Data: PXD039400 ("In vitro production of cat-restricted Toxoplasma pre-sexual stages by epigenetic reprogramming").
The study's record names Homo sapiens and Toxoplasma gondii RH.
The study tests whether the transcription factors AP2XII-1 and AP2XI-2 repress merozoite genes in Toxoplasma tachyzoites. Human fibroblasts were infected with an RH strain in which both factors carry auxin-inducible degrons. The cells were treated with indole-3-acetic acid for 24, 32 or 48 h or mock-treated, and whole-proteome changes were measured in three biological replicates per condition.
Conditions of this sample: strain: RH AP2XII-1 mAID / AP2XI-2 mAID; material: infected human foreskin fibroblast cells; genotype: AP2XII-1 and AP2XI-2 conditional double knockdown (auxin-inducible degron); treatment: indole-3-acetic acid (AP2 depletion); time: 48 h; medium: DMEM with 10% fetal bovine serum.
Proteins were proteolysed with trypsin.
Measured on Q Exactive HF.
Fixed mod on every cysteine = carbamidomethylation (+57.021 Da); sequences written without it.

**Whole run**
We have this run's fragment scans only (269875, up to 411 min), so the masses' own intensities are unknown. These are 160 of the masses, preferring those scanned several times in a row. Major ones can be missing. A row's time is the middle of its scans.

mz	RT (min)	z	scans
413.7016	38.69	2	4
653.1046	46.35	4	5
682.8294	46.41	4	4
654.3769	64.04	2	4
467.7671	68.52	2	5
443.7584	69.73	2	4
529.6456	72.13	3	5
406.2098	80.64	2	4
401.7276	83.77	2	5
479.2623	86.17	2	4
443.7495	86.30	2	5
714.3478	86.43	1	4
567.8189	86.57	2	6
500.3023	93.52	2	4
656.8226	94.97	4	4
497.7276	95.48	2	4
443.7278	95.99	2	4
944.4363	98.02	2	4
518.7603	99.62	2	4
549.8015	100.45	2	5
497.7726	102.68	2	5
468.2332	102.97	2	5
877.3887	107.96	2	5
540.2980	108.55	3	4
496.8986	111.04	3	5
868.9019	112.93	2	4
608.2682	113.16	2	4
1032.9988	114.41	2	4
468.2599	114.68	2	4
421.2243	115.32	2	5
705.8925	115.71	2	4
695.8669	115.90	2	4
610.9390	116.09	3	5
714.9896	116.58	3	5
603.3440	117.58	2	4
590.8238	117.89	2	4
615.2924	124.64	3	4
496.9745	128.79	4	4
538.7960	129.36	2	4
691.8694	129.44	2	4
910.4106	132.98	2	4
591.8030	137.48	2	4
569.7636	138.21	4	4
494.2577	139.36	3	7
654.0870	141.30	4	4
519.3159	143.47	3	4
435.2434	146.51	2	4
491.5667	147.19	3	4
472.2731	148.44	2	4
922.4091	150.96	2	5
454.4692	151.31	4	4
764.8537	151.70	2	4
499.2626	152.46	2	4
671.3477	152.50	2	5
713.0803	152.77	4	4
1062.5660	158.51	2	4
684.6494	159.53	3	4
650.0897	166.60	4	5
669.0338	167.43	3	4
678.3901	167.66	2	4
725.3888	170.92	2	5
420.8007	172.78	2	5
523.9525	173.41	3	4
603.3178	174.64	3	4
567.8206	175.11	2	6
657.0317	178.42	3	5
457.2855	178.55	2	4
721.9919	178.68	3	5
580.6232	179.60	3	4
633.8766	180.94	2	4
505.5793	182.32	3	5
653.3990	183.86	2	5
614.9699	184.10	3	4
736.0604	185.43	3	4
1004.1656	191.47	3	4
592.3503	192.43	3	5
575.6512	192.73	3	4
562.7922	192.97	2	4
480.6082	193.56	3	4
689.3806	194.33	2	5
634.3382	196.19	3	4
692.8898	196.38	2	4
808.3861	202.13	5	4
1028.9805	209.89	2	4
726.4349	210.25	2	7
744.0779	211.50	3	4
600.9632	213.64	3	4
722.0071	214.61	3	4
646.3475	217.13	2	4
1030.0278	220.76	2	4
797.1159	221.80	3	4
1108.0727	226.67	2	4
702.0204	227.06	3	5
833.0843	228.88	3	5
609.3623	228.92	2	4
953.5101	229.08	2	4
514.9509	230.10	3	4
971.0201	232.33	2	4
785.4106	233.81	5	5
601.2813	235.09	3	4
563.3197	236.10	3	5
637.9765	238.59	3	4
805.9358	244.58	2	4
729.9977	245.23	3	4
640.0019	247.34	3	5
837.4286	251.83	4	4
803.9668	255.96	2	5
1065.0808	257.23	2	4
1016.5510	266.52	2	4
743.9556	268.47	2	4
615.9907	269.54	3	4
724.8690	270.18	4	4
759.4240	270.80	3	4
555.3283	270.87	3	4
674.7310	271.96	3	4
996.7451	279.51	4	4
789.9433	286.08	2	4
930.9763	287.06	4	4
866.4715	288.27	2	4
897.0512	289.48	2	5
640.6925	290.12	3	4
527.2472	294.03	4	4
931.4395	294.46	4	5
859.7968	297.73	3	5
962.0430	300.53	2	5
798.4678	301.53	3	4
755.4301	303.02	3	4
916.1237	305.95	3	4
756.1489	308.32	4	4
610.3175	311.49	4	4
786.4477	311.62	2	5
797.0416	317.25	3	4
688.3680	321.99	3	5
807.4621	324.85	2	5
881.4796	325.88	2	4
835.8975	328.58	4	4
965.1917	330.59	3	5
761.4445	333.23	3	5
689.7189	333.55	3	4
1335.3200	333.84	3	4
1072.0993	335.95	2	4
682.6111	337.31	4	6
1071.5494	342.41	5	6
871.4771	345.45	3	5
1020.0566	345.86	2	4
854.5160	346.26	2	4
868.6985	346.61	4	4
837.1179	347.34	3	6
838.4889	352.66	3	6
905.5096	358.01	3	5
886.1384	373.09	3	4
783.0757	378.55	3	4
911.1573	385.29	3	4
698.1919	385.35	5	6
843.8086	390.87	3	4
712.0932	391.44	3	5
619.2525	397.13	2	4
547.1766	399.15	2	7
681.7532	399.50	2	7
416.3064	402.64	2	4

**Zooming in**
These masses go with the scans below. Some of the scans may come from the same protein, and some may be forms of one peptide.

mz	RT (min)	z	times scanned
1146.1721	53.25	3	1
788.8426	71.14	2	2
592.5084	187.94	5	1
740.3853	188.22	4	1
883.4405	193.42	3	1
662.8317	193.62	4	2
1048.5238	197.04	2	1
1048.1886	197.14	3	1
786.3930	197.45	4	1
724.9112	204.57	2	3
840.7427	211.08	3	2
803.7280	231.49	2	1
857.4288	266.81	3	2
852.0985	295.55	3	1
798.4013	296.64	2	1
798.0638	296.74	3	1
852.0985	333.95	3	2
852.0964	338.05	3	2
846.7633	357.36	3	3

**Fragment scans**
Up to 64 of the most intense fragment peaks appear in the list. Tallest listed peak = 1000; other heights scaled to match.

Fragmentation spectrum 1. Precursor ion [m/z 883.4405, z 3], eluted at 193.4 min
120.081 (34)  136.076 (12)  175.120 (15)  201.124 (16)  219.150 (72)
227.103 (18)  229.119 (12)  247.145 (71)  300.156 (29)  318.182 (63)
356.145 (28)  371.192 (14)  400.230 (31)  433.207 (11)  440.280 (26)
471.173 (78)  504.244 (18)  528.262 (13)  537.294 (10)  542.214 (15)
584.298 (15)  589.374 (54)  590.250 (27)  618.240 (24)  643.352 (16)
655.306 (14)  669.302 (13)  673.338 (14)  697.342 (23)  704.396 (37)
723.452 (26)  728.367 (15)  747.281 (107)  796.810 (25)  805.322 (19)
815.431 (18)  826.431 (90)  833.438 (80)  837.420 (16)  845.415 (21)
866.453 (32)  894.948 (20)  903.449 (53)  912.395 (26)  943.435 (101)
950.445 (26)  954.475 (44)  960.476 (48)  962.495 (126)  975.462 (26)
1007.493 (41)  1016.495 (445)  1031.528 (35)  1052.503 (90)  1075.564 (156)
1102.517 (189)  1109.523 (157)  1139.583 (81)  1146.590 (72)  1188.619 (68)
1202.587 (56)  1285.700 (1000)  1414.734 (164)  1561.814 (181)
Possible sequences:
1. FVAIDAPEEDFEPLLEEDKEGKK (very strong)
Protein: Heat shock protein 90, putative (BN1205_014980, A0A0F7UMP6, Toxoplasma gondii)
What each peak is: 120.08 (imm(F)), 201.12 (int. ID-CO), 219.15 (a2), 227.10 (int. PE), 229.12 (int. ID), 247.15 (b2), 300.16 (int. AID), 318.18 (b3), 356.15 (int. PEE), 371.19 (int. AIDA), 471.17 (int. PEED), 589.37 (y5), 618.24 (int. PEEDF), 643.35 (y11^2+), 697.34 (int. PLLEED), 704.40 (y6), 747.28 (int. PEEDFE), 815.43 (y7-H2O), 833.44 (y7), 903.45 (y15^2+), 1007.49 (y17-H2O^2+), 1016.50 (y17^2+), 1075.56 (y9), 1109.52 (y19^2+), 1285.70 (y11), 1414.73 (y12), 1561.81 (y13)

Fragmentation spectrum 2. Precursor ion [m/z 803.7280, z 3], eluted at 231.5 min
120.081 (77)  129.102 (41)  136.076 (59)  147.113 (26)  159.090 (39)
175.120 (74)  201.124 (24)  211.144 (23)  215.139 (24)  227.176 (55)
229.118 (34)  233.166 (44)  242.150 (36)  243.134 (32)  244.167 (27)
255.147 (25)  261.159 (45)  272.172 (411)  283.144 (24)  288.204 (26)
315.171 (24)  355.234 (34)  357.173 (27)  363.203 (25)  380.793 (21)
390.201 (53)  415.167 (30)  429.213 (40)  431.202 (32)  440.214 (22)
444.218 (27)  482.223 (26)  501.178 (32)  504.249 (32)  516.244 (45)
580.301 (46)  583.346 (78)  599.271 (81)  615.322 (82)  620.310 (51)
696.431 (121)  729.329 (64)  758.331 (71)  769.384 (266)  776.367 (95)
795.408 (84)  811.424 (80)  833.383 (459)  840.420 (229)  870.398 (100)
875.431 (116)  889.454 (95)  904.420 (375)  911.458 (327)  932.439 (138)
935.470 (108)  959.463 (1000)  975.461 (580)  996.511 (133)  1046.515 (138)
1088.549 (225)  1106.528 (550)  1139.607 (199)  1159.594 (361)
Possible sequences:
1. LLVEQLYDNACIAAGIM[+15.9949]EDPR via the M+2 peak (very strong)
Protein: Heat shock protein 90, putative (BN1205_014980, A0A0F7UMP6, Toxoplasma gondii)
What each peak is: 136.08 (imm(Y)), 175.12 (y1), 227.18 (b2), 242.15 (int. AGI), 255.15 (y2-NH3), 272.17 (y2), 516.24 (y4), 583.35 (b5), 696.43 (b6), 769.38 (y7-CH4SO), 776.37 (y6), 833.38 (y7), 840.42 (y8-CH4SO), 904.42 (y8), 911.46 (y9-CH4SO), 975.46 (y9), 1159.59 (b10)

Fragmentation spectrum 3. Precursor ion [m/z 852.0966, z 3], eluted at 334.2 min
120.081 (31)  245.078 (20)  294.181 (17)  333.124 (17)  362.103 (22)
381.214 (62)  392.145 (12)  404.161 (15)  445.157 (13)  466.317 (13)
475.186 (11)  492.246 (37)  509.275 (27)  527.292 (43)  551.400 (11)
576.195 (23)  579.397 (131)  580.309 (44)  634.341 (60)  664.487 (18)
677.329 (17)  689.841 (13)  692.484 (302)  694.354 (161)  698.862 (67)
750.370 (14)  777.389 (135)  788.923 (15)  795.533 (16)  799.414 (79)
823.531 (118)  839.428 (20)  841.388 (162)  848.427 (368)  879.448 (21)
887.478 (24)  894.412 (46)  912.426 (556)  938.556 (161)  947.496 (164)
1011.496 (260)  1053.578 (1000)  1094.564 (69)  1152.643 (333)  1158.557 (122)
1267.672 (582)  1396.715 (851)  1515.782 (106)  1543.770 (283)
Possible sequences:
1. RPVLLLMDDVDEFVAM[+15.9949]NAQSFK (very strong)
Protein: Heat shock protein 90, putative (BN1205_014980, A0A0F7UMP6, Toxoplasma gondii)
What each peak is: 120.08 (imm(F)), 245.08 (int. DE), 294.18 (y2), 333.12 (int. AM[+15.9949]N), 362.10 (int. MDD), 381.21 (y3), 392.15 (int. DEF), 404.16 (int. AM[+15.9949]NA), 445.16 (int. DDVD), 466.32 (b4), 475.19 (int. LMDD), 492.25 (y4-NH3), 509.28 (y4), 527.29 (b9^2+), 551.40 (a5), 579.40 (b5), 580.31 (y5), 634.34 (b11^2+), 664.49 (a6), 677.33 (y6-NH3), 692.48 (b6), 694.35 (y6), 698.86 (b12^2+), 777.39 (y7-CH4SO), 795.53 (a7), 823.53 (b7), 841.39 (y7), 848.43 (y8-CH4SO), 894.41 (y8-H2O), 912.43 (y8), 938.56 (b8), 947.50 (y9-CH4SO), 1011.50 (y9), 1053.58 (b9), 1094.56 (y10-CH4SO), 1152.64 (b10), 1158.56 (y10), 1267.67 (b11), 1396.72 (b12), 1515.78 (a13), 1543.77 (b13)

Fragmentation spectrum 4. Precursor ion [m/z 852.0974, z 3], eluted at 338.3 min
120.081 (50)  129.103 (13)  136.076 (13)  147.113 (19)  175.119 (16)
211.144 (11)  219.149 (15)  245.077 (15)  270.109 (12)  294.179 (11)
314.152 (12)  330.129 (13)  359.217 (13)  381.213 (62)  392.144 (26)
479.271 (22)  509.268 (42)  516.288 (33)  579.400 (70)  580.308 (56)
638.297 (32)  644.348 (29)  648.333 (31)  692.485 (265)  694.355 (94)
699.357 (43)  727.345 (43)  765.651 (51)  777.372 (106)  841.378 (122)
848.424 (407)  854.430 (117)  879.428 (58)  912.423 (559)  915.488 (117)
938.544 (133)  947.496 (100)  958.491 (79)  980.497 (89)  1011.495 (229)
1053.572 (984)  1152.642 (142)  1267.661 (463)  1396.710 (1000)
Same precursor as scan 3, but 4 min later. The peaks in common include scan 3's y2, y3, y4, y5, y6, y7, y8 and y9.
Possible sequences:
1. RPVLLLMDDVDEFVAM[+15.9949]NAQSFK (very strong)
Protein: Heat shock protein 90, putative (BN1205_014980, A0A0F7UMP6, Toxoplasma gondii)
What each peak is: 120.08 (imm(F)), 129.10 (y1-H2O), 147.11 (y1), 245.08 (int. DE), 294.18 (y2), 330.13 (int. DDV), 381.21 (y3), 392.14 (int. DEF), 509.27 (y4), 579.40 (b5), 580.31 (y5), 692.49 (b6), 694.36 (y6), 841.38 (y7), 848.42 (y8-CH4SO), 912.42 (y8), 938.54 (b8), 947.50 (y9-CH4SO), 1011.50 (y9), 1053.57 (b9), 1152.64 (b10), 1267.66 (b11), 1396.71 (b12)

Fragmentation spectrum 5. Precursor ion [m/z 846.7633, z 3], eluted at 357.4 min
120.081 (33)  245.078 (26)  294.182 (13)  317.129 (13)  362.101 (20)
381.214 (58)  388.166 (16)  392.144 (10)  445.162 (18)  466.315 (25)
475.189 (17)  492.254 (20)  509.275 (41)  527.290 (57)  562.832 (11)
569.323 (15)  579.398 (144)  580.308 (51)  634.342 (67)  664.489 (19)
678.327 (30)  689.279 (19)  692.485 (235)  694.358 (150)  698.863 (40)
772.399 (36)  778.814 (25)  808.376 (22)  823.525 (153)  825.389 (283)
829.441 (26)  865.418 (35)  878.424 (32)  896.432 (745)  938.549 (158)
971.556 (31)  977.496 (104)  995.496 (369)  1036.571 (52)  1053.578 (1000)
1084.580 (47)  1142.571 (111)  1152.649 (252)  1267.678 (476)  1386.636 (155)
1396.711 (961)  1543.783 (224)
Compared with scan 3, this peptide measures about 16.00 Da lighter. Shared peaks include scan 3's b12, b12^2+, b13, y2, y3, y4, y5 and y6. Moved by the same mass: that scan's y7 to 825.39, y8 to 896.43, y9 to 995.50, y10 to 1142.57.
Possible sequences:
1. RPVLLLMDDVDEFVAMNAQSFK (very strong)
Protein: Heat shock protein 90, putative (BN1205_014980, A0A0F7UMP6, Toxoplasma gondii)
What each peak is: 120.08 (imm(F)), 245.08 (int. DE), 294.18 (y2), 317.13 (int. AMN), 362.10 (int. MDD), 381.21 (y3), 388.17 (int. AMNA), 392.14 (int. DEF), 466.32 (b4), 475.19 (int. LMDD), 492.25 (y4-NH3), 509.28 (y4), 527.29 (b9^2+), 579.40 (b5), 580.31 (y5), 634.34 (b11^2+), 664.49 (a6), 692.49 (b6), 694.36 (y6), 698.86 (b12^2+), 772.40 (b13^2+), 808.38 (y7-NH3), 823.53 (b7), 825.39 (y7), 878.42 (y8-H2O), 896.43 (y8), 938.55 (b8), 977.50 (y9-H2O), 995.50 (y9), 1053.58 (b9), 1142.57 (y10), 1152.65 (b10), 1267.68 (b11), 1386.64 (y12), 1396.71 (b12), 1543.78 (b13)

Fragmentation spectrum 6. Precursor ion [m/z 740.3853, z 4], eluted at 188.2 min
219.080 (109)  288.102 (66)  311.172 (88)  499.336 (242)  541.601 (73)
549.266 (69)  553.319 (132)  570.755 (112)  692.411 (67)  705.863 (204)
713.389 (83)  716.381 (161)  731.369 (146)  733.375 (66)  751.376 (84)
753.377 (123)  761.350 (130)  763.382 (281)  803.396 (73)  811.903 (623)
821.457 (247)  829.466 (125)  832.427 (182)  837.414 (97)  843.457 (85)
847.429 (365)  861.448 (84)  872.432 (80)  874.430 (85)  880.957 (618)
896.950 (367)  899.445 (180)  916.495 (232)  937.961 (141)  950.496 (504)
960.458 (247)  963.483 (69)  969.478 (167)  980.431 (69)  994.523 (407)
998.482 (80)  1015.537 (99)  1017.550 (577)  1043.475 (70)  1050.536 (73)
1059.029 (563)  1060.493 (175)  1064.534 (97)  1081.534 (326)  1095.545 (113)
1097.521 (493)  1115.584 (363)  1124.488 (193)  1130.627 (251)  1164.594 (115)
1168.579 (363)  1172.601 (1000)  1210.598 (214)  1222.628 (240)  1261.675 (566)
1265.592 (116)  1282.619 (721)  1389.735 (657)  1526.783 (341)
Possible sequences:
1. M[+15.9949]ASLPVNLELNPHHQMITSLYHLQR (very strong)
Protein: Heat shock protein 90, putative (BN1205_014980, A0A0F7UMP6, Toxoplasma gondii)
What each peak is: 219.08 (b2), 288.10 (b3-H2O), 311.17 (int. PVN), 553.32 (y4), 716.38 (y5), 829.47 (y6), 832.43 (y13^2+), 847.43 (y21^3+), 872.43 (y14-NH3^2+), 880.96 (y14^2+), 916.50 (y7), 937.96 (y15^2+), 994.52 (y16^2+), 1017.55 (y8), 1050.54 (y17-NH3^2+), 1059.03 (y17^2+), 1115.58 (y18^2+), 1130.63 (y9), 1172.60 (y19^2+), 1261.68 (y10), 1389.74 (y11), 1526.78 (y12)

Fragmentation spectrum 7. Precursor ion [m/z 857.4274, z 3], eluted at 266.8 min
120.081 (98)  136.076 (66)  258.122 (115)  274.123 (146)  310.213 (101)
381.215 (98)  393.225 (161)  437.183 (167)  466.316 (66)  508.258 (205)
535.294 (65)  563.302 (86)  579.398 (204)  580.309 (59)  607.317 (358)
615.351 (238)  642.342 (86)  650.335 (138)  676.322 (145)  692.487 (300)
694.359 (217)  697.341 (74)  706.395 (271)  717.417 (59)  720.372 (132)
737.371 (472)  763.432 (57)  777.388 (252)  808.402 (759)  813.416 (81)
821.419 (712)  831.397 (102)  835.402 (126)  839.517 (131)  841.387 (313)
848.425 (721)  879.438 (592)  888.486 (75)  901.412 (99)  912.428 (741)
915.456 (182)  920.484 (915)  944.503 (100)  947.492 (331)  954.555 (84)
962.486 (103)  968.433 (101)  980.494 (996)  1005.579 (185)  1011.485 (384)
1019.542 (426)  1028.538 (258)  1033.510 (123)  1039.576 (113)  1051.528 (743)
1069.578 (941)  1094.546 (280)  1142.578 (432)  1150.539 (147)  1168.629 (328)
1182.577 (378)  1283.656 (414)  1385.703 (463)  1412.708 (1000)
Against scan 4, this peptide measures about 15.99 Da heavier. Shared peaks include scan 4's b5, b6, y3, y5, y6, y7, y8 and y9. Shifted by that mass: that scan's b8 to 954.56, b9 to 1069.58, b10 to 1168.63, b11 to 1283.66, b12 to 1412.71.
Possible sequences:
1. RPVLLLM[+15.9949]DDVDEFVAM[+15.9949]NAQSFK (very strong)
Protein: Heat shock protein 90, putative (BN1205_014980, A0A0F7UMP6, Toxoplasma gondii)
What each peak is: 120.08 (imm(F)), 310.21 (int. PVL), 381.22 (y3), 466.32 (b4), 535.29 (b9^2+), 579.40 (b5), 580.31 (y5), 642.34 (b11^2+), 692.49 (b6), 694.36 (y6), 777.39 (y7-CH4SO), 821.42 (b14-NH3^2+), 839.52 (b7), 841.39 (y7), 848.43 (y8-CH4SO), 912.43 (y8), 947.49 (y9-CH4SO), 954.56 (b8), 1005.58 (b9-CH4SO), 1011.49 (y9), 1069.58 (b9), 1150.54 (y20-NH3^2+), 1168.63 (b10), 1283.66 (b11), 1412.71 (b12)

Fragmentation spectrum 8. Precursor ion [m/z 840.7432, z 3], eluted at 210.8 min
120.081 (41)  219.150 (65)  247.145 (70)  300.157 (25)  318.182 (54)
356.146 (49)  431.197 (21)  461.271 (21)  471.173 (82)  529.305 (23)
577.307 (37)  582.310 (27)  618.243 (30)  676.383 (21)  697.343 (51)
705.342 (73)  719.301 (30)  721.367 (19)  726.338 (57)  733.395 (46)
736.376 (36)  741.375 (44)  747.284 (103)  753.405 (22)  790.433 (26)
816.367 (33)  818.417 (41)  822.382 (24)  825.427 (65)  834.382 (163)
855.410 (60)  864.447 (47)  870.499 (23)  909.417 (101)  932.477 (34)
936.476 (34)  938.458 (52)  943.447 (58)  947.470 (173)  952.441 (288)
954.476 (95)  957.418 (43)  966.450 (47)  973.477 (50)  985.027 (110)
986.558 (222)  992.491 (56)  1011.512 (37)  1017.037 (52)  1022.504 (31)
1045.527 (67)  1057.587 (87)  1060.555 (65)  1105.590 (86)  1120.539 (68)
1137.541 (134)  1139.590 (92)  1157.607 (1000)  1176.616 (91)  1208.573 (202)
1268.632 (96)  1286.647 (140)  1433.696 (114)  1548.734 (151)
Relative to scan 1, this peptide measures about 128.09 Da lighter. Recurring here: that scan's b2 and b3. Moved by the same mass: scan 1's y5 to 461.27 (y4 here), y7 to 705.34 (y6 here), y9 to 947.47 (y8 here), y11 to 1157.61 (y10 here), y12 to 1286.65 (y11 here).
Possible sequences:
1. FVAIDAPEEDFEPLLEEDKEGK (very strong)
Protein: Heat shock protein 90, putative (BN1205_014980, A0A0F7UMP6, Toxoplasma gondii)
What each peak is: 120.08 (imm(F)), 219.15 (a2), 247.15 (b2), 300.16 (int. AID), 318.18 (b3), 356.15 (int. PEE), 461.27 (y4), 471.17 (int. PEED), 582.31 (int. PLLEE), 618.24 (int. PEEDF), 697.34 (int. PLLEED), 705.34 (y6), 747.28 (int. PEEDFE), 816.37 (y7-H2O), 834.38 (y7), 943.45 (y16-H2O^2+), 947.47 (y8), 952.44 (y16^2+), 1060.56 (y9), 1137.54 (y20^2+), 1139.59 (y10-H2O), 1157.61 (y10), 1268.63 (y11-H2O), 1286.65 (y11), 1548.73 (y13)
Another precursor seems to contribute: EVPFADLSNMEIGMK (2+, m/z 840.91): 822.38 (y7), 909.42 (y8), 1022.50 (y9), 1208.57 (y11)

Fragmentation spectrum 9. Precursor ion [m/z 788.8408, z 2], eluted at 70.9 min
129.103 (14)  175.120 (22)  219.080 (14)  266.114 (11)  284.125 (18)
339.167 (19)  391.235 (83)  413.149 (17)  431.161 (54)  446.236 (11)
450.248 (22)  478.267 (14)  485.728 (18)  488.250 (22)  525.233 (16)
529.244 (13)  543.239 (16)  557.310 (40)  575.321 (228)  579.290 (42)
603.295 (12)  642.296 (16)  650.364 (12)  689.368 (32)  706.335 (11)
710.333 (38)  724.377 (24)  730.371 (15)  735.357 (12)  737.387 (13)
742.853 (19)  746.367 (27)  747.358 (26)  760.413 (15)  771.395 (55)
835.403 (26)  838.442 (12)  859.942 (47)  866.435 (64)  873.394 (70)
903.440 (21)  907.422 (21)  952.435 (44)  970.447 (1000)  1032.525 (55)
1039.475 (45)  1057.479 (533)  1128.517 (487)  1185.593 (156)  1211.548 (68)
Possible sequences:
1. ETAM[+15.9949]ASPYMEQFR (very strong)
Protein: Heat shock protein 90, putative (BN1205_014980, A0A0F7UMP6, Toxoplasma gondii)
What each peak is: 175.12 (y1), 219.08 (int. AM[+15.9949]), 284.13 (b3-H2O), 431.16 (b4-H2O), 450.25 (y3), 485.73 (y7^2+), 529.24 (y8^2+), 543.24 (b6-CH4SO), 579.29 (y4), 710.33 (y5), 873.39 (y6), 952.44 (y7-H2O), 970.45 (y7), 1039.48 (y8-H2O), 1057.48 (y8), 1128.52 (y9), 1211.55 (y10-CH4SO)

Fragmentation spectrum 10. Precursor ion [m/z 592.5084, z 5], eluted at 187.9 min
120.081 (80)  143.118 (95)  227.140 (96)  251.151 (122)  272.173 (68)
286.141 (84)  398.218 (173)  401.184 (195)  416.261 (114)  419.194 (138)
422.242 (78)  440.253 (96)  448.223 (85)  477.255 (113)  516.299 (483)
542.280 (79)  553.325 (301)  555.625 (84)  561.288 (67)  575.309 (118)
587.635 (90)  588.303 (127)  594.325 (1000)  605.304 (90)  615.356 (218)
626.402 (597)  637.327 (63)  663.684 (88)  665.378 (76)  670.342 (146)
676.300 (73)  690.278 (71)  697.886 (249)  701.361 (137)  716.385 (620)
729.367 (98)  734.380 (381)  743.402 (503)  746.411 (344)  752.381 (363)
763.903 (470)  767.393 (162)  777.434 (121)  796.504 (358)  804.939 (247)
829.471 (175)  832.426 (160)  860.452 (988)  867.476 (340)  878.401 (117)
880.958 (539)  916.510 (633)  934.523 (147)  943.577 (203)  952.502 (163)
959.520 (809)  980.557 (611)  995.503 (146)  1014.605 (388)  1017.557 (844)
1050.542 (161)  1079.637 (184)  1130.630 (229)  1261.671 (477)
The same neutral mass as scan 6, at another charge and at about the same time. Shared peaks include that scan's y5, y6, y7, y8, y9, y10, y13^2+ and y14^2+.
Possible sequences:
1. M[+15.9949]ASLPVNLELNPHHQMITSLYHLQR (very strong)
Protein: Heat shock protein 90, putative (BN1205_014980, A0A0F7UMP6, Toxoplasma gondii)
What each peak is: 401.18 (b4-H2O), 416.26 (y3), 419.19 (b4), 553.33 (y4), 587.64 (y14^3+), 716.39 (y5), 729.37 (b7), 763.90 (y12^2+), 829.47 (y6), 832.43 (y13^2+), 880.96 (y14^2+), 916.51 (y7), 1017.56 (y8), 1050.54 (y17-NH3^2+), 1130.63 (y9), 1261.67 (y10)

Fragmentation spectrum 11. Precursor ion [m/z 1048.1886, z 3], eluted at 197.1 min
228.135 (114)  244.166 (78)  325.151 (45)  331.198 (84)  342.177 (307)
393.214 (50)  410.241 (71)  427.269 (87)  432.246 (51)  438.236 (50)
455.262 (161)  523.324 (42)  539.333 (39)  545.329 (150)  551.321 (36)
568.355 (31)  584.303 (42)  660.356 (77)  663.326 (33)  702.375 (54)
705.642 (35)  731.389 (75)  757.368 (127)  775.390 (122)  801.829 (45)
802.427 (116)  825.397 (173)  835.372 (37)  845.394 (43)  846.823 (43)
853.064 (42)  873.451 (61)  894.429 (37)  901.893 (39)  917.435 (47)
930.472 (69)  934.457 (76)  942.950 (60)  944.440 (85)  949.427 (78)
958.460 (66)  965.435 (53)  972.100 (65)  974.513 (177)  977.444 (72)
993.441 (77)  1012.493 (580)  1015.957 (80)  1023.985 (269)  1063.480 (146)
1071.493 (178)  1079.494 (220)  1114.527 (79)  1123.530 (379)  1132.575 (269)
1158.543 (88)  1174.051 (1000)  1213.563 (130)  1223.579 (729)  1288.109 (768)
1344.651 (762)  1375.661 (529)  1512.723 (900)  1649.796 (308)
Possible sequences:
1. LNNLLEVTAQYAYHHNESATAAADLTSPK (very strong)
Protein: Heat shock protein 90, putative (BN1205_014980, A0A0F7UMP6, Toxoplasma gondii)
What each peak is: 228.14 (b2), 244.17 (y2), 325.15 (b3-NH3), 331.20 (y3), 342.18 (b3), 427.27 (a4), 432.25 (y4), 438.24 (b4-NH3), 455.26 (b4), 545.33 (y5), 551.32 (b5-NH3), 660.36 (y6), 731.39 (y7), 802.43 (y8), 825.40 (y16^2+), 934.46 (y26^3+), 974.51 (y10), 1023.99 (y19^2+), 1079.49 (y20-NH3^2+), 1114.53 (y21-H2O^2+), 1123.53 (y21^2+), 1132.58 (y12), 1174.05 (y22^2+), 1223.58 (y23^2+), 1288.11 (y24^2+), 1344.65 (y25^2+), 1375.66 (y14), 1512.72 (y15), 1649.80 (y16)

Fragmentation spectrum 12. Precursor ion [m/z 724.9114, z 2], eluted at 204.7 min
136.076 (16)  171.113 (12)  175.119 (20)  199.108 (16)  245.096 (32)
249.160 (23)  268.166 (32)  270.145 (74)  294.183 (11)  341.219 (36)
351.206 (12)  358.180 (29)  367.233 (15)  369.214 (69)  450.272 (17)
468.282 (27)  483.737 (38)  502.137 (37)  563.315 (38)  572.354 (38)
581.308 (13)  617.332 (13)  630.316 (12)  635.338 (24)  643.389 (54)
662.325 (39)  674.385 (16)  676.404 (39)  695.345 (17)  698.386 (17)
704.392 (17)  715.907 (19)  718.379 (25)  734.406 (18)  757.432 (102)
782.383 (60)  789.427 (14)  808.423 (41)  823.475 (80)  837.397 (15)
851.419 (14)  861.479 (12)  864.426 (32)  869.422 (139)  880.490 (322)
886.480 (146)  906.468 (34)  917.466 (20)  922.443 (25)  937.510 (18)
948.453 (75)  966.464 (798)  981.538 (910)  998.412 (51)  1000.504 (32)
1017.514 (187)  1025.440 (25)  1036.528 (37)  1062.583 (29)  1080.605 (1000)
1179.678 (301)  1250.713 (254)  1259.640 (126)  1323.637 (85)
Possible sequences:
1. TPAVVTGFLSSTLR (very strong)
Protein: Heat shock protein 90, putative (BN1205_014980, A0A0F7UMP6, Toxoplasma gondii)
What each peak is: 171.11 (a2), 175.12 (y1), 199.11 (b2), 268.17 (int. PAV), 270.15 (b3), 341.22 (a4), 351.21 (b4-H2O), 367.23 (int. PAVV), 369.21 (b4), 450.27 (b5-H2O), 468.28 (b5), 563.32 (y5), 674.39 (y13^2+), 676.40 (y6), 715.91 (parent-H2O^2+), 823.48 (y7), 880.49 (y8), 981.54 (y9), 1080.61 (y10), 1179.68 (y11), 1250.71 (y12)
Another precursor seems to contribute: YLSTAVVLPM[+15.9949]LPSSNTASFR (3+, m/z 724.05): 581.31 (y5), 635.34 (b6), 695.35 (y6), 734.41 (b7), 782.38 (y7), 966.46 (y9), 1323.64 (y12)

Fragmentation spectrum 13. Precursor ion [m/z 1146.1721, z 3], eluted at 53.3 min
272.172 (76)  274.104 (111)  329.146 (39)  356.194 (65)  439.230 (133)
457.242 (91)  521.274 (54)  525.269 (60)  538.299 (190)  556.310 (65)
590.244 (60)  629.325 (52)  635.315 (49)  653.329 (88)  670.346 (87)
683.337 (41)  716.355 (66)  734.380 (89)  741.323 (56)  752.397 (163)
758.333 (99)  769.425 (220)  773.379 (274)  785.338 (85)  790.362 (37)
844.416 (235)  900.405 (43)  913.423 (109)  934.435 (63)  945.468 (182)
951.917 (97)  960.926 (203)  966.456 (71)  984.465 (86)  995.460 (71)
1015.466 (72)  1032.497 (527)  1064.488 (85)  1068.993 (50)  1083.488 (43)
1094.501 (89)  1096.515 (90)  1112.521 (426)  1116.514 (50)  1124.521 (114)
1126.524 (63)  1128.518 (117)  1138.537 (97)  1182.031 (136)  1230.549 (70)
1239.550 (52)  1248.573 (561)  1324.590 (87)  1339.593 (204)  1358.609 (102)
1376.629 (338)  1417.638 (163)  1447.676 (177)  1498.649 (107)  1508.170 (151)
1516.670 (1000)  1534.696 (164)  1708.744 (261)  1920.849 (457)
Possible sequences:
1. GDTMPTGVAEDDKAQPDSSSAQTDSTAGSEVEPR (very strong)
Protein: Heat shock protein 90, putative (BN1205_014980, A0A0F7UMP6, Toxoplasma gondii)
What each peak is: 272.17 (y2), 274.10 (b3), 629.33 (y5), 716.36 (y6), 741.32 (b8-H2O), 773.38 (y7), 844.42 (y8), 945.47 (y9), 951.92 (b19^2+), 960.93 (y19^2+), 1015.47 (y10-NH3), 1032.50 (y10), 1124.52 (y22^2+), 1182.03 (y23^2+), 1230.55 (y12-H2O), 1239.55 (y24^2+), 1248.57 (y12), 1339.59 (y26^2+), 1358.61 (y13-H2O), 1376.63 (y13), 1417.64 (y28^2+), 1447.68 (y14), 1498.65 (b15-H2O), 1508.17 (y30-NH3^2+), 1516.67 (b15), 1534.70 (y15), 1708.74 (y17), 1920.85 (y19)

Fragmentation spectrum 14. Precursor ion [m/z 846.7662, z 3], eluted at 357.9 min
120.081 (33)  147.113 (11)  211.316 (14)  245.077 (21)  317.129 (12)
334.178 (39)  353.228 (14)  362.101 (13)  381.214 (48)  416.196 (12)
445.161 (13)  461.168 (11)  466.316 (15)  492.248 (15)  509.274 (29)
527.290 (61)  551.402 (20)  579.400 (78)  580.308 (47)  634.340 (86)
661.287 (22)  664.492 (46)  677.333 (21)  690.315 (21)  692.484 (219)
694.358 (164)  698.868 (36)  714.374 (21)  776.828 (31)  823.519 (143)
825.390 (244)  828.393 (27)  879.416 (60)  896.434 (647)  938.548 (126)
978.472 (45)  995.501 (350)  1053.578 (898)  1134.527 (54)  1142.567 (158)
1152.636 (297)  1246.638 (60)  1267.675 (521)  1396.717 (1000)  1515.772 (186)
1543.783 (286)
Same precursor as scan 5. Recurring here: scan 5's y3, y4, y5, y6, y7, y8, y9 and y10.
Possible sequences:
1. RPVLLLMDDVDEFVAMNAQSFK (very strong)
Protein: Heat shock protein 90, putative (BN1205_014980, A0A0F7UMP6, Toxoplasma gondii)
What each peak is: 120.08 (imm(F)), 147.11 (y1), 245.08 (int. DE), 317.13 (int. AMN), 353.23 (b3), 362.10 (int. MDD), 381.21 (y3), 416.20 (int. VAMN), 445.16 (int. DDVD), 461.17 (int. MDDV), 466.32 (b4), 492.25 (y4-NH3), 509.27 (y4), 527.29 (b9^2+), 551.40 (a5), 579.40 (b5), 580.31 (y5), 634.34 (b11^2+), 664.49 (a6), 677.33 (y6-NH3), 692.48 (b6), 694.36 (y6), 698.87 (b12^2+), 823.52 (b7), 825.39 (y7), 896.43 (y8), 938.55 (b8), 978.47 (y9-NH3), 995.50 (y9), 1053.58 (b9), 1142.57 (y10), 1152.64 (b10), 1267.68 (b11), 1396.72 (b12), 1543.78 (b13)

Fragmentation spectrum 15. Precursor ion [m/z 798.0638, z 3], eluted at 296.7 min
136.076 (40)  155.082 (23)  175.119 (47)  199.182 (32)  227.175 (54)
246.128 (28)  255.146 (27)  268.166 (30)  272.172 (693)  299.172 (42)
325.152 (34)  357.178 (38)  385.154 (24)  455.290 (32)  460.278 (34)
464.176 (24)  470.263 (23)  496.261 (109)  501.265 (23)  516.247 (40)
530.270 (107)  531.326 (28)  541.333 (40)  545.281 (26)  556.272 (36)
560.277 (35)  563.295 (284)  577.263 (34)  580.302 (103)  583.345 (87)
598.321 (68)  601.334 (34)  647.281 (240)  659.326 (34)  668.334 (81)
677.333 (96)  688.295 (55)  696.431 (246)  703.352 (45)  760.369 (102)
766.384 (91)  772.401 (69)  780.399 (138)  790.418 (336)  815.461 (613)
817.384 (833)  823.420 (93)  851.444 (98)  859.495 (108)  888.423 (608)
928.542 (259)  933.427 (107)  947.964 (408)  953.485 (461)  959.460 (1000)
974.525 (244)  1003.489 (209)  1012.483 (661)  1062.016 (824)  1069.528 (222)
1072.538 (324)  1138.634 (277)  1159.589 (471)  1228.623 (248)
Possible sequences:
1. LLVEQLYDNACIAAGIMEDPR via the M+1 peak (very strong)
Protein: Heat shock protein 90, putative (BN1205_014980, A0A0F7UMP6, Toxoplasma gondii)
What each peak is: 136.08 (imm(Y)), 175.12 (y1), 199.18 (a2), 227.18 (b2), 255.15 (y2-NH3), 272.17 (y2), 357.18 (int. VEQ), 455.29 (b4), 464.18 (int. YDNA), 470.26 (int. LVEQ), 516.25 (y4), 583.35 (b5), 647.28 (y5), 696.43 (b6), 760.37 (y6), 817.38 (y7), 859.50 (b7), 888.42 (y8), 959.46 (y9), 974.53 (b8), 1072.54 (y10), 1159.59 (b10)

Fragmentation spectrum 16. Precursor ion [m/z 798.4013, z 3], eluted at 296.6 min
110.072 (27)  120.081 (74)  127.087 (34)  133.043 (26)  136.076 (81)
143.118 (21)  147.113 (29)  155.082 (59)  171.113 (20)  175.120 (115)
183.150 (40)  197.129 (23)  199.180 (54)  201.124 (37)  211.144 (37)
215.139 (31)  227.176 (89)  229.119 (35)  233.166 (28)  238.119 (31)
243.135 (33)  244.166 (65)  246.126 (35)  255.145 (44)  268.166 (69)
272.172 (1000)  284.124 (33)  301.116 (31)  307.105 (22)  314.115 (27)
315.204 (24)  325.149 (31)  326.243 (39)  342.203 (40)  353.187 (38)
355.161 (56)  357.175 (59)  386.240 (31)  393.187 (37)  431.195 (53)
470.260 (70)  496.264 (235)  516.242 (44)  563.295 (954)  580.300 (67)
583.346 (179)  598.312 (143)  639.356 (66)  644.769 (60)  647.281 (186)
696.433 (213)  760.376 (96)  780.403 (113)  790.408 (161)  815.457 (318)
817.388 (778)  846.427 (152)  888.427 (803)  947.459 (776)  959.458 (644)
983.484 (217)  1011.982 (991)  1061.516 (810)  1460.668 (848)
Possible sequences:
1. LLVEQLYDNACIAAGIMEDPR via the M+2 peak (very strong)
Protein: Heat shock protein 90, putative (BN1205_014980, A0A0F7UMP6, Toxoplasma gondii)
What each peak is: 133.04 (imm(C(cam))), 136.08 (imm(Y)), 175.12 (y1), 199.18 (a2), 227.18 (b2), 255.15 (y2-NH3), 272.17 (y2), 301.12 (int. DNA), 326.24 (b3), 342.20 (int. LVE), 357.18 (int. VEQ), 431.20 (int. GIME), 470.26 (int. LVEQ), 516.24 (y4), 583.35 (b5), 647.28 (y5), 696.43 (b6), 817.39 (y7), 888.43 (y8), 959.46 (y9)

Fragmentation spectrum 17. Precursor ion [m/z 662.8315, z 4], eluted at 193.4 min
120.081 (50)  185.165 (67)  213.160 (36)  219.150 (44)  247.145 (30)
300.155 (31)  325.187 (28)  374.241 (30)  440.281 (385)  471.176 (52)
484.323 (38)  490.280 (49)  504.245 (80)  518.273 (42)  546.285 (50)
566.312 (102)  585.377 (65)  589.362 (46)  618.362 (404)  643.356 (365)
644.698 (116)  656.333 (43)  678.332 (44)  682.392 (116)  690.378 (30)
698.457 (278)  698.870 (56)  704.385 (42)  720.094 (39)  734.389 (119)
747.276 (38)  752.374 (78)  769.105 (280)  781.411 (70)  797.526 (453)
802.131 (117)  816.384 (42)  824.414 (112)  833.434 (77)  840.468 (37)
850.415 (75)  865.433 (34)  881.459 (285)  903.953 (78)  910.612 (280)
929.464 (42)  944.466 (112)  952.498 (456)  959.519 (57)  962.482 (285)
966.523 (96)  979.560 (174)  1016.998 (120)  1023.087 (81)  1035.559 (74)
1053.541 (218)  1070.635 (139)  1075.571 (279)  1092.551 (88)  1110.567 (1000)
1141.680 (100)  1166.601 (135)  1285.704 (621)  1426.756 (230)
The same neutral mass as scan 1, at another charge and at about the same time. Shared peaks include that scan's b2, y5, y6, y7, y9, y11 and y11^2+.
Possible sequences:
1. FVAIDAPEEDFEPLLEEDKEGKK (strong)
Protein: Heat shock protein 90, putative (BN1205_014980, A0A0F7UMP6, Toxoplasma gondii)
What each peak is: 120.08 (imm(F)), 219.15 (a2), 247.15 (b2), 300.16 (int. AID), 471.18 (int. PEED), 546.29 (b5), 589.36 (y5), 643.36 (y11^2+), 698.87 (y12-H2O^2+), 704.39 (y6), 781.41 (y13^2+), 833.43 (y7), 944.47 (y8-H2O), 962.48 (y8), 1075.57 (y9), 1285.70 (y11)
Another precursor seems to contribute: LAACLVLTPVLR (2+, m/z 663.40): 484.32 (y4), 585.38 (y5), 698.46 (y6), 797.53 (y7), 910.61 (y8), 1070.64 (y9), 1141.68 (y10)

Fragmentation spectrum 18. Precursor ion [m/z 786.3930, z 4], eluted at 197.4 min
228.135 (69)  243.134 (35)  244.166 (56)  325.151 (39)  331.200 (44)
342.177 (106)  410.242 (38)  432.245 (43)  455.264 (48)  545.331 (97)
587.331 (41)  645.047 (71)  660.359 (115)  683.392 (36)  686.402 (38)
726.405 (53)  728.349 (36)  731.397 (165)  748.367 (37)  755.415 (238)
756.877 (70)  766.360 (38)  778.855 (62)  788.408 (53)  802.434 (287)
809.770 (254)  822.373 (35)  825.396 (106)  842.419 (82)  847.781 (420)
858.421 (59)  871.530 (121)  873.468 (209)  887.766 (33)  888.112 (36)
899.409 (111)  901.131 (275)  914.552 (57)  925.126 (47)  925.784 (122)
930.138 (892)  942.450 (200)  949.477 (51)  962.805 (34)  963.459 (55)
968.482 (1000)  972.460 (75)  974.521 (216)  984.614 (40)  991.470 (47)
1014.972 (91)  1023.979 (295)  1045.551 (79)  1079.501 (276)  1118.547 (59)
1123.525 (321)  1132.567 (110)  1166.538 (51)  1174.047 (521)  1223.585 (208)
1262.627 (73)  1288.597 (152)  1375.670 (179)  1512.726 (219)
The same neutral mass as scan 11, in a different charge state and at about the same time. Recurring here: scan 11's y10, y14, y15, y16^2+, y19^2+, y21^2+, y22^2+ and y23^2+.
Possible sequences:
1. LNNLLEVTAQYAYHHNESATAAADLTSPK (very strong)
Protein: Heat shock protein 90, putative (BN1205_014980, A0A0F7UMP6, Toxoplasma gondii)
What each peak is: 228.14 (b2), 243.13 (int. LE), 244.17 (y2), 325.15 (b3-NH3), 331.20 (y3), 342.18 (b3), 432.25 (y4), 455.26 (b4), 545.33 (y5), 660.36 (y6), 731.40 (y7), 748.37 (y15-NH3^2+), 756.88 (y15^2+), 802.43 (y8), 825.40 (y16^2+), 873.47 (y9), 942.45 (y18^2+), 974.52 (y10), 1014.97 (y19-H2O^2+), 1023.98 (y19^2+), 1045.55 (y11), 1079.50 (y20-NH3^2+), 1123.53 (y21^2+), 1174.05 (y22^2+), 1223.59 (y23^2+), 1375.67 (y14), 1512.73 (y15)

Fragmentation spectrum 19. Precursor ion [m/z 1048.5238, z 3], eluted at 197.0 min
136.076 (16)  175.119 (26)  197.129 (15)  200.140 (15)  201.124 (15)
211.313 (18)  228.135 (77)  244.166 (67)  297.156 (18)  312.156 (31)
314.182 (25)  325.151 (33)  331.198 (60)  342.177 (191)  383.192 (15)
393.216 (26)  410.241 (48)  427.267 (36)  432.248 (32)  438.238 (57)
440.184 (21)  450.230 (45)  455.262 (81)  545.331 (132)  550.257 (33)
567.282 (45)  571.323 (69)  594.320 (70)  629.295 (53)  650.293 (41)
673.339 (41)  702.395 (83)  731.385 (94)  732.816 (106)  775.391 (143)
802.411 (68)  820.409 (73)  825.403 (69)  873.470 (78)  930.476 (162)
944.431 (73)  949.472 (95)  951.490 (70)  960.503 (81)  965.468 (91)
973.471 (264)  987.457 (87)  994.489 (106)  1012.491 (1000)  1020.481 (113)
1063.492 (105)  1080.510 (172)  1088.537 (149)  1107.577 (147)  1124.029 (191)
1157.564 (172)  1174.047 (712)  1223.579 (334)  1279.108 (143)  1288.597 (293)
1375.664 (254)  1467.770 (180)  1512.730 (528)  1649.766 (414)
Possible sequences:
1. LNNLLEVTAQYAYHHNESATAAADLTSPK via the M+1 peak (very strong)
Protein: Heat shock protein 90, putative (BN1205_014980, A0A0F7UMP6, Toxoplasma gondii)
What each peak is: 136.08 (imm(Y)), 200.14 (a2), 201.12 (int. VT), 228.14 (b2), 244.17 (y2), 314.18 (a3), 325.15 (b3-NH3), 331.20 (y3), 342.18 (b3), 427.27 (a4), 432.25 (y4), 438.24 (b4-NH3), 455.26 (b4), 545.33 (y5), 731.39 (y7), 825.40 (y16^2+), 873.47 (y9), 1174.05 (y22^2+), 1223.58 (y23^2+), 1279.11 (y24-H2O^2+), 1375.66 (y14), 1512.73 (y15), 1649.77 (y16)

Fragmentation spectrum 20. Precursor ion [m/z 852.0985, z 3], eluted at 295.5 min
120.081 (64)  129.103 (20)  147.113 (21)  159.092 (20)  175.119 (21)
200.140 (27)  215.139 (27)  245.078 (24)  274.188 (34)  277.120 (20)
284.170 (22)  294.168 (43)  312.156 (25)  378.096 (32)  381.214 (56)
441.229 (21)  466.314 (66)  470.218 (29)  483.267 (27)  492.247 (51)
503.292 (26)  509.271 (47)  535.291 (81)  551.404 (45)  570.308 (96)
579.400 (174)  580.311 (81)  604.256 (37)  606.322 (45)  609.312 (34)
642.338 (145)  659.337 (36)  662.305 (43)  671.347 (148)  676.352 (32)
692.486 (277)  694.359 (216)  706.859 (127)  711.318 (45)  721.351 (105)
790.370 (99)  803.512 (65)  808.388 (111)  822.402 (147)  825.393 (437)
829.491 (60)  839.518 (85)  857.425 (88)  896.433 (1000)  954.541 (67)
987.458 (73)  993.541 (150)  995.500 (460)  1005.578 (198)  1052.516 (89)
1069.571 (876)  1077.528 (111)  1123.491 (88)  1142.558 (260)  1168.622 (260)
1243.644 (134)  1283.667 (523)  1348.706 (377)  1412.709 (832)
Same precursor as scan 4, but 43 min earlier. A modification may sit on another residue here, which would move the fragments between the two sites. Recurring here: that scan's b5, b6, y1, y3, y4, y5 and y6.
Possible sequences:
1. RPVLLLM[+15.9949]DDVDEFVAMNAQSFK (very strong)
Protein: Heat shock protein 90, putative (BN1205_014980, A0A0F7UMP6, Toxoplasma gondii)
What each peak is: 120.08 (imm(F)), 129.10 (y1-H2O), 147.11 (y1), 245.08 (int. DE), 277.12 (int. EF), 378.10 (int. M[+15.9949]DD), 381.21 (y3), 466.31 (b4), 492.25 (y4-NH3), 509.27 (y4), 535.29 (b9^2+), 551.40 (a5), 579.40 (b5), 580.31 (y5), 642.34 (b11^2+), 692.49 (b6), 694.36 (y6), 706.86 (b12^2+), 825.39 (y7), 839.52 (b7), 896.43 (y8), 954.54 (b8), 995.50 (y9), 1005.58 (b9-CH4SO), 1069.57 (b9), 1142.56 (y10), 1283.67 (b11), 1348.71 (b12-CH4SO), 1412.71 (b12)

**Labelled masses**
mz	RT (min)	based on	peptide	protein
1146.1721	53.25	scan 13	GDTMPTGVAEDDKAQPDSSSAQTDSTAGSEVEPR	Heat shock protein 90, putative (A0A0F7UMP6)
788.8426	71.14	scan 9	ETAM[+15.9949]ASPYMEQFR	Heat shock protein 90, putative (A0A0F7UMP6)
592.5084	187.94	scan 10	M[+15.9949]ASLPVNLELNPHHQMITSLYHLQR	Heat shock protein 90, putative (A0A0F7UMP6)
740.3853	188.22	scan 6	M[+15.9949]ASLPVNLELNPHHQMITSLYHLQR	Heat shock protein 90, putative (A0A0F7UMP6)
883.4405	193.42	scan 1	FVAIDAPEEDFEPLLEEDKEGKK	Heat shock protein 90, putative (A0A0F7UMP6)
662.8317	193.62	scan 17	FVAIDAPEEDFEPLLEEDKEGKK	Heat shock protein 90, putative (A0A0F7UMP6)
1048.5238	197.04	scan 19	LNNLLEVTAQYAYHHNESATAAADLTSPK via the M+1 peak	Heat shock protein 90, putative (A0A0F7UMP6)
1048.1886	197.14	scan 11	LNNLLEVTAQYAYHHNESATAAADLTSPK	Heat shock protein 90, putative (A0A0F7UMP6)
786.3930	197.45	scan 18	LNNLLEVTAQYAYHHNESATAAADLTSPK	Heat shock protein 90, putative (A0A0F7UMP6)
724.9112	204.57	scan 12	TPAVVTGFLSSTLR	Heat shock protein 90, putative (A0A0F7UMP6)
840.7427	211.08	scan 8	FVAIDAPEEDFEPLLEEDKEGK	Heat shock protein 90, putative (A0A0F7UMP6)
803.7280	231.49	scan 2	LLVEQLYDNACIAAGIM[+15.9949]EDPR via the M+2 peak	Heat shock protein 90, putative (A0A0F7UMP6)
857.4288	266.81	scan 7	RPVLLLM[+15.9949]DDVDEFVAM[+15.9949]NAQSFK	Heat shock protein 90, putative (A0A0F7UMP6)
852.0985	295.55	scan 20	RPVLLLM[+15.9949]DDVDEFVAMNAQSFK	Heat shock protein 90, putative (A0A0F7UMP6)
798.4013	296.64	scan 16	LLVEQLYDNACIAAGIMEDPR via the M+2 peak	Heat shock protein 90, putative (A0A0F7UMP6)
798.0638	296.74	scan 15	LLVEQLYDNACIAAGIMEDPR via the M+1 peak	Heat shock protein 90, putative (A0A0F7UMP6)
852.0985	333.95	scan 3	RPVLLLMDDVDEFVAM[+15.9949]NAQSFK	Heat shock protein 90, putative (A0A0F7UMP6)
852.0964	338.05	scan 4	RPVLLLMDDVDEFVAM[+15.9949]NAQSFK	Heat shock protein 90, putative (A0A0F7UMP6)
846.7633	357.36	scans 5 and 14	RPVLLLMDDVDEFVAMNAQSFK	Heat shock protein 90, putative (A0A0F7UMP6)

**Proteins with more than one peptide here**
- Scans 1, 2, 3, 4, 5, 6, 7, 8, 9, 10, 11, 12, 13, 14, 15, 16, 17, 18, 19 and 20: 9 peptides of Heat shock protein 90, putative (BN1205_014980, A0A0F7UMP6, Toxoplasma gondii). These scans cover residues 595-607, 611-632, 636-658, 699-712, 729-753, 761-781 and 787-849 of its 861 residues.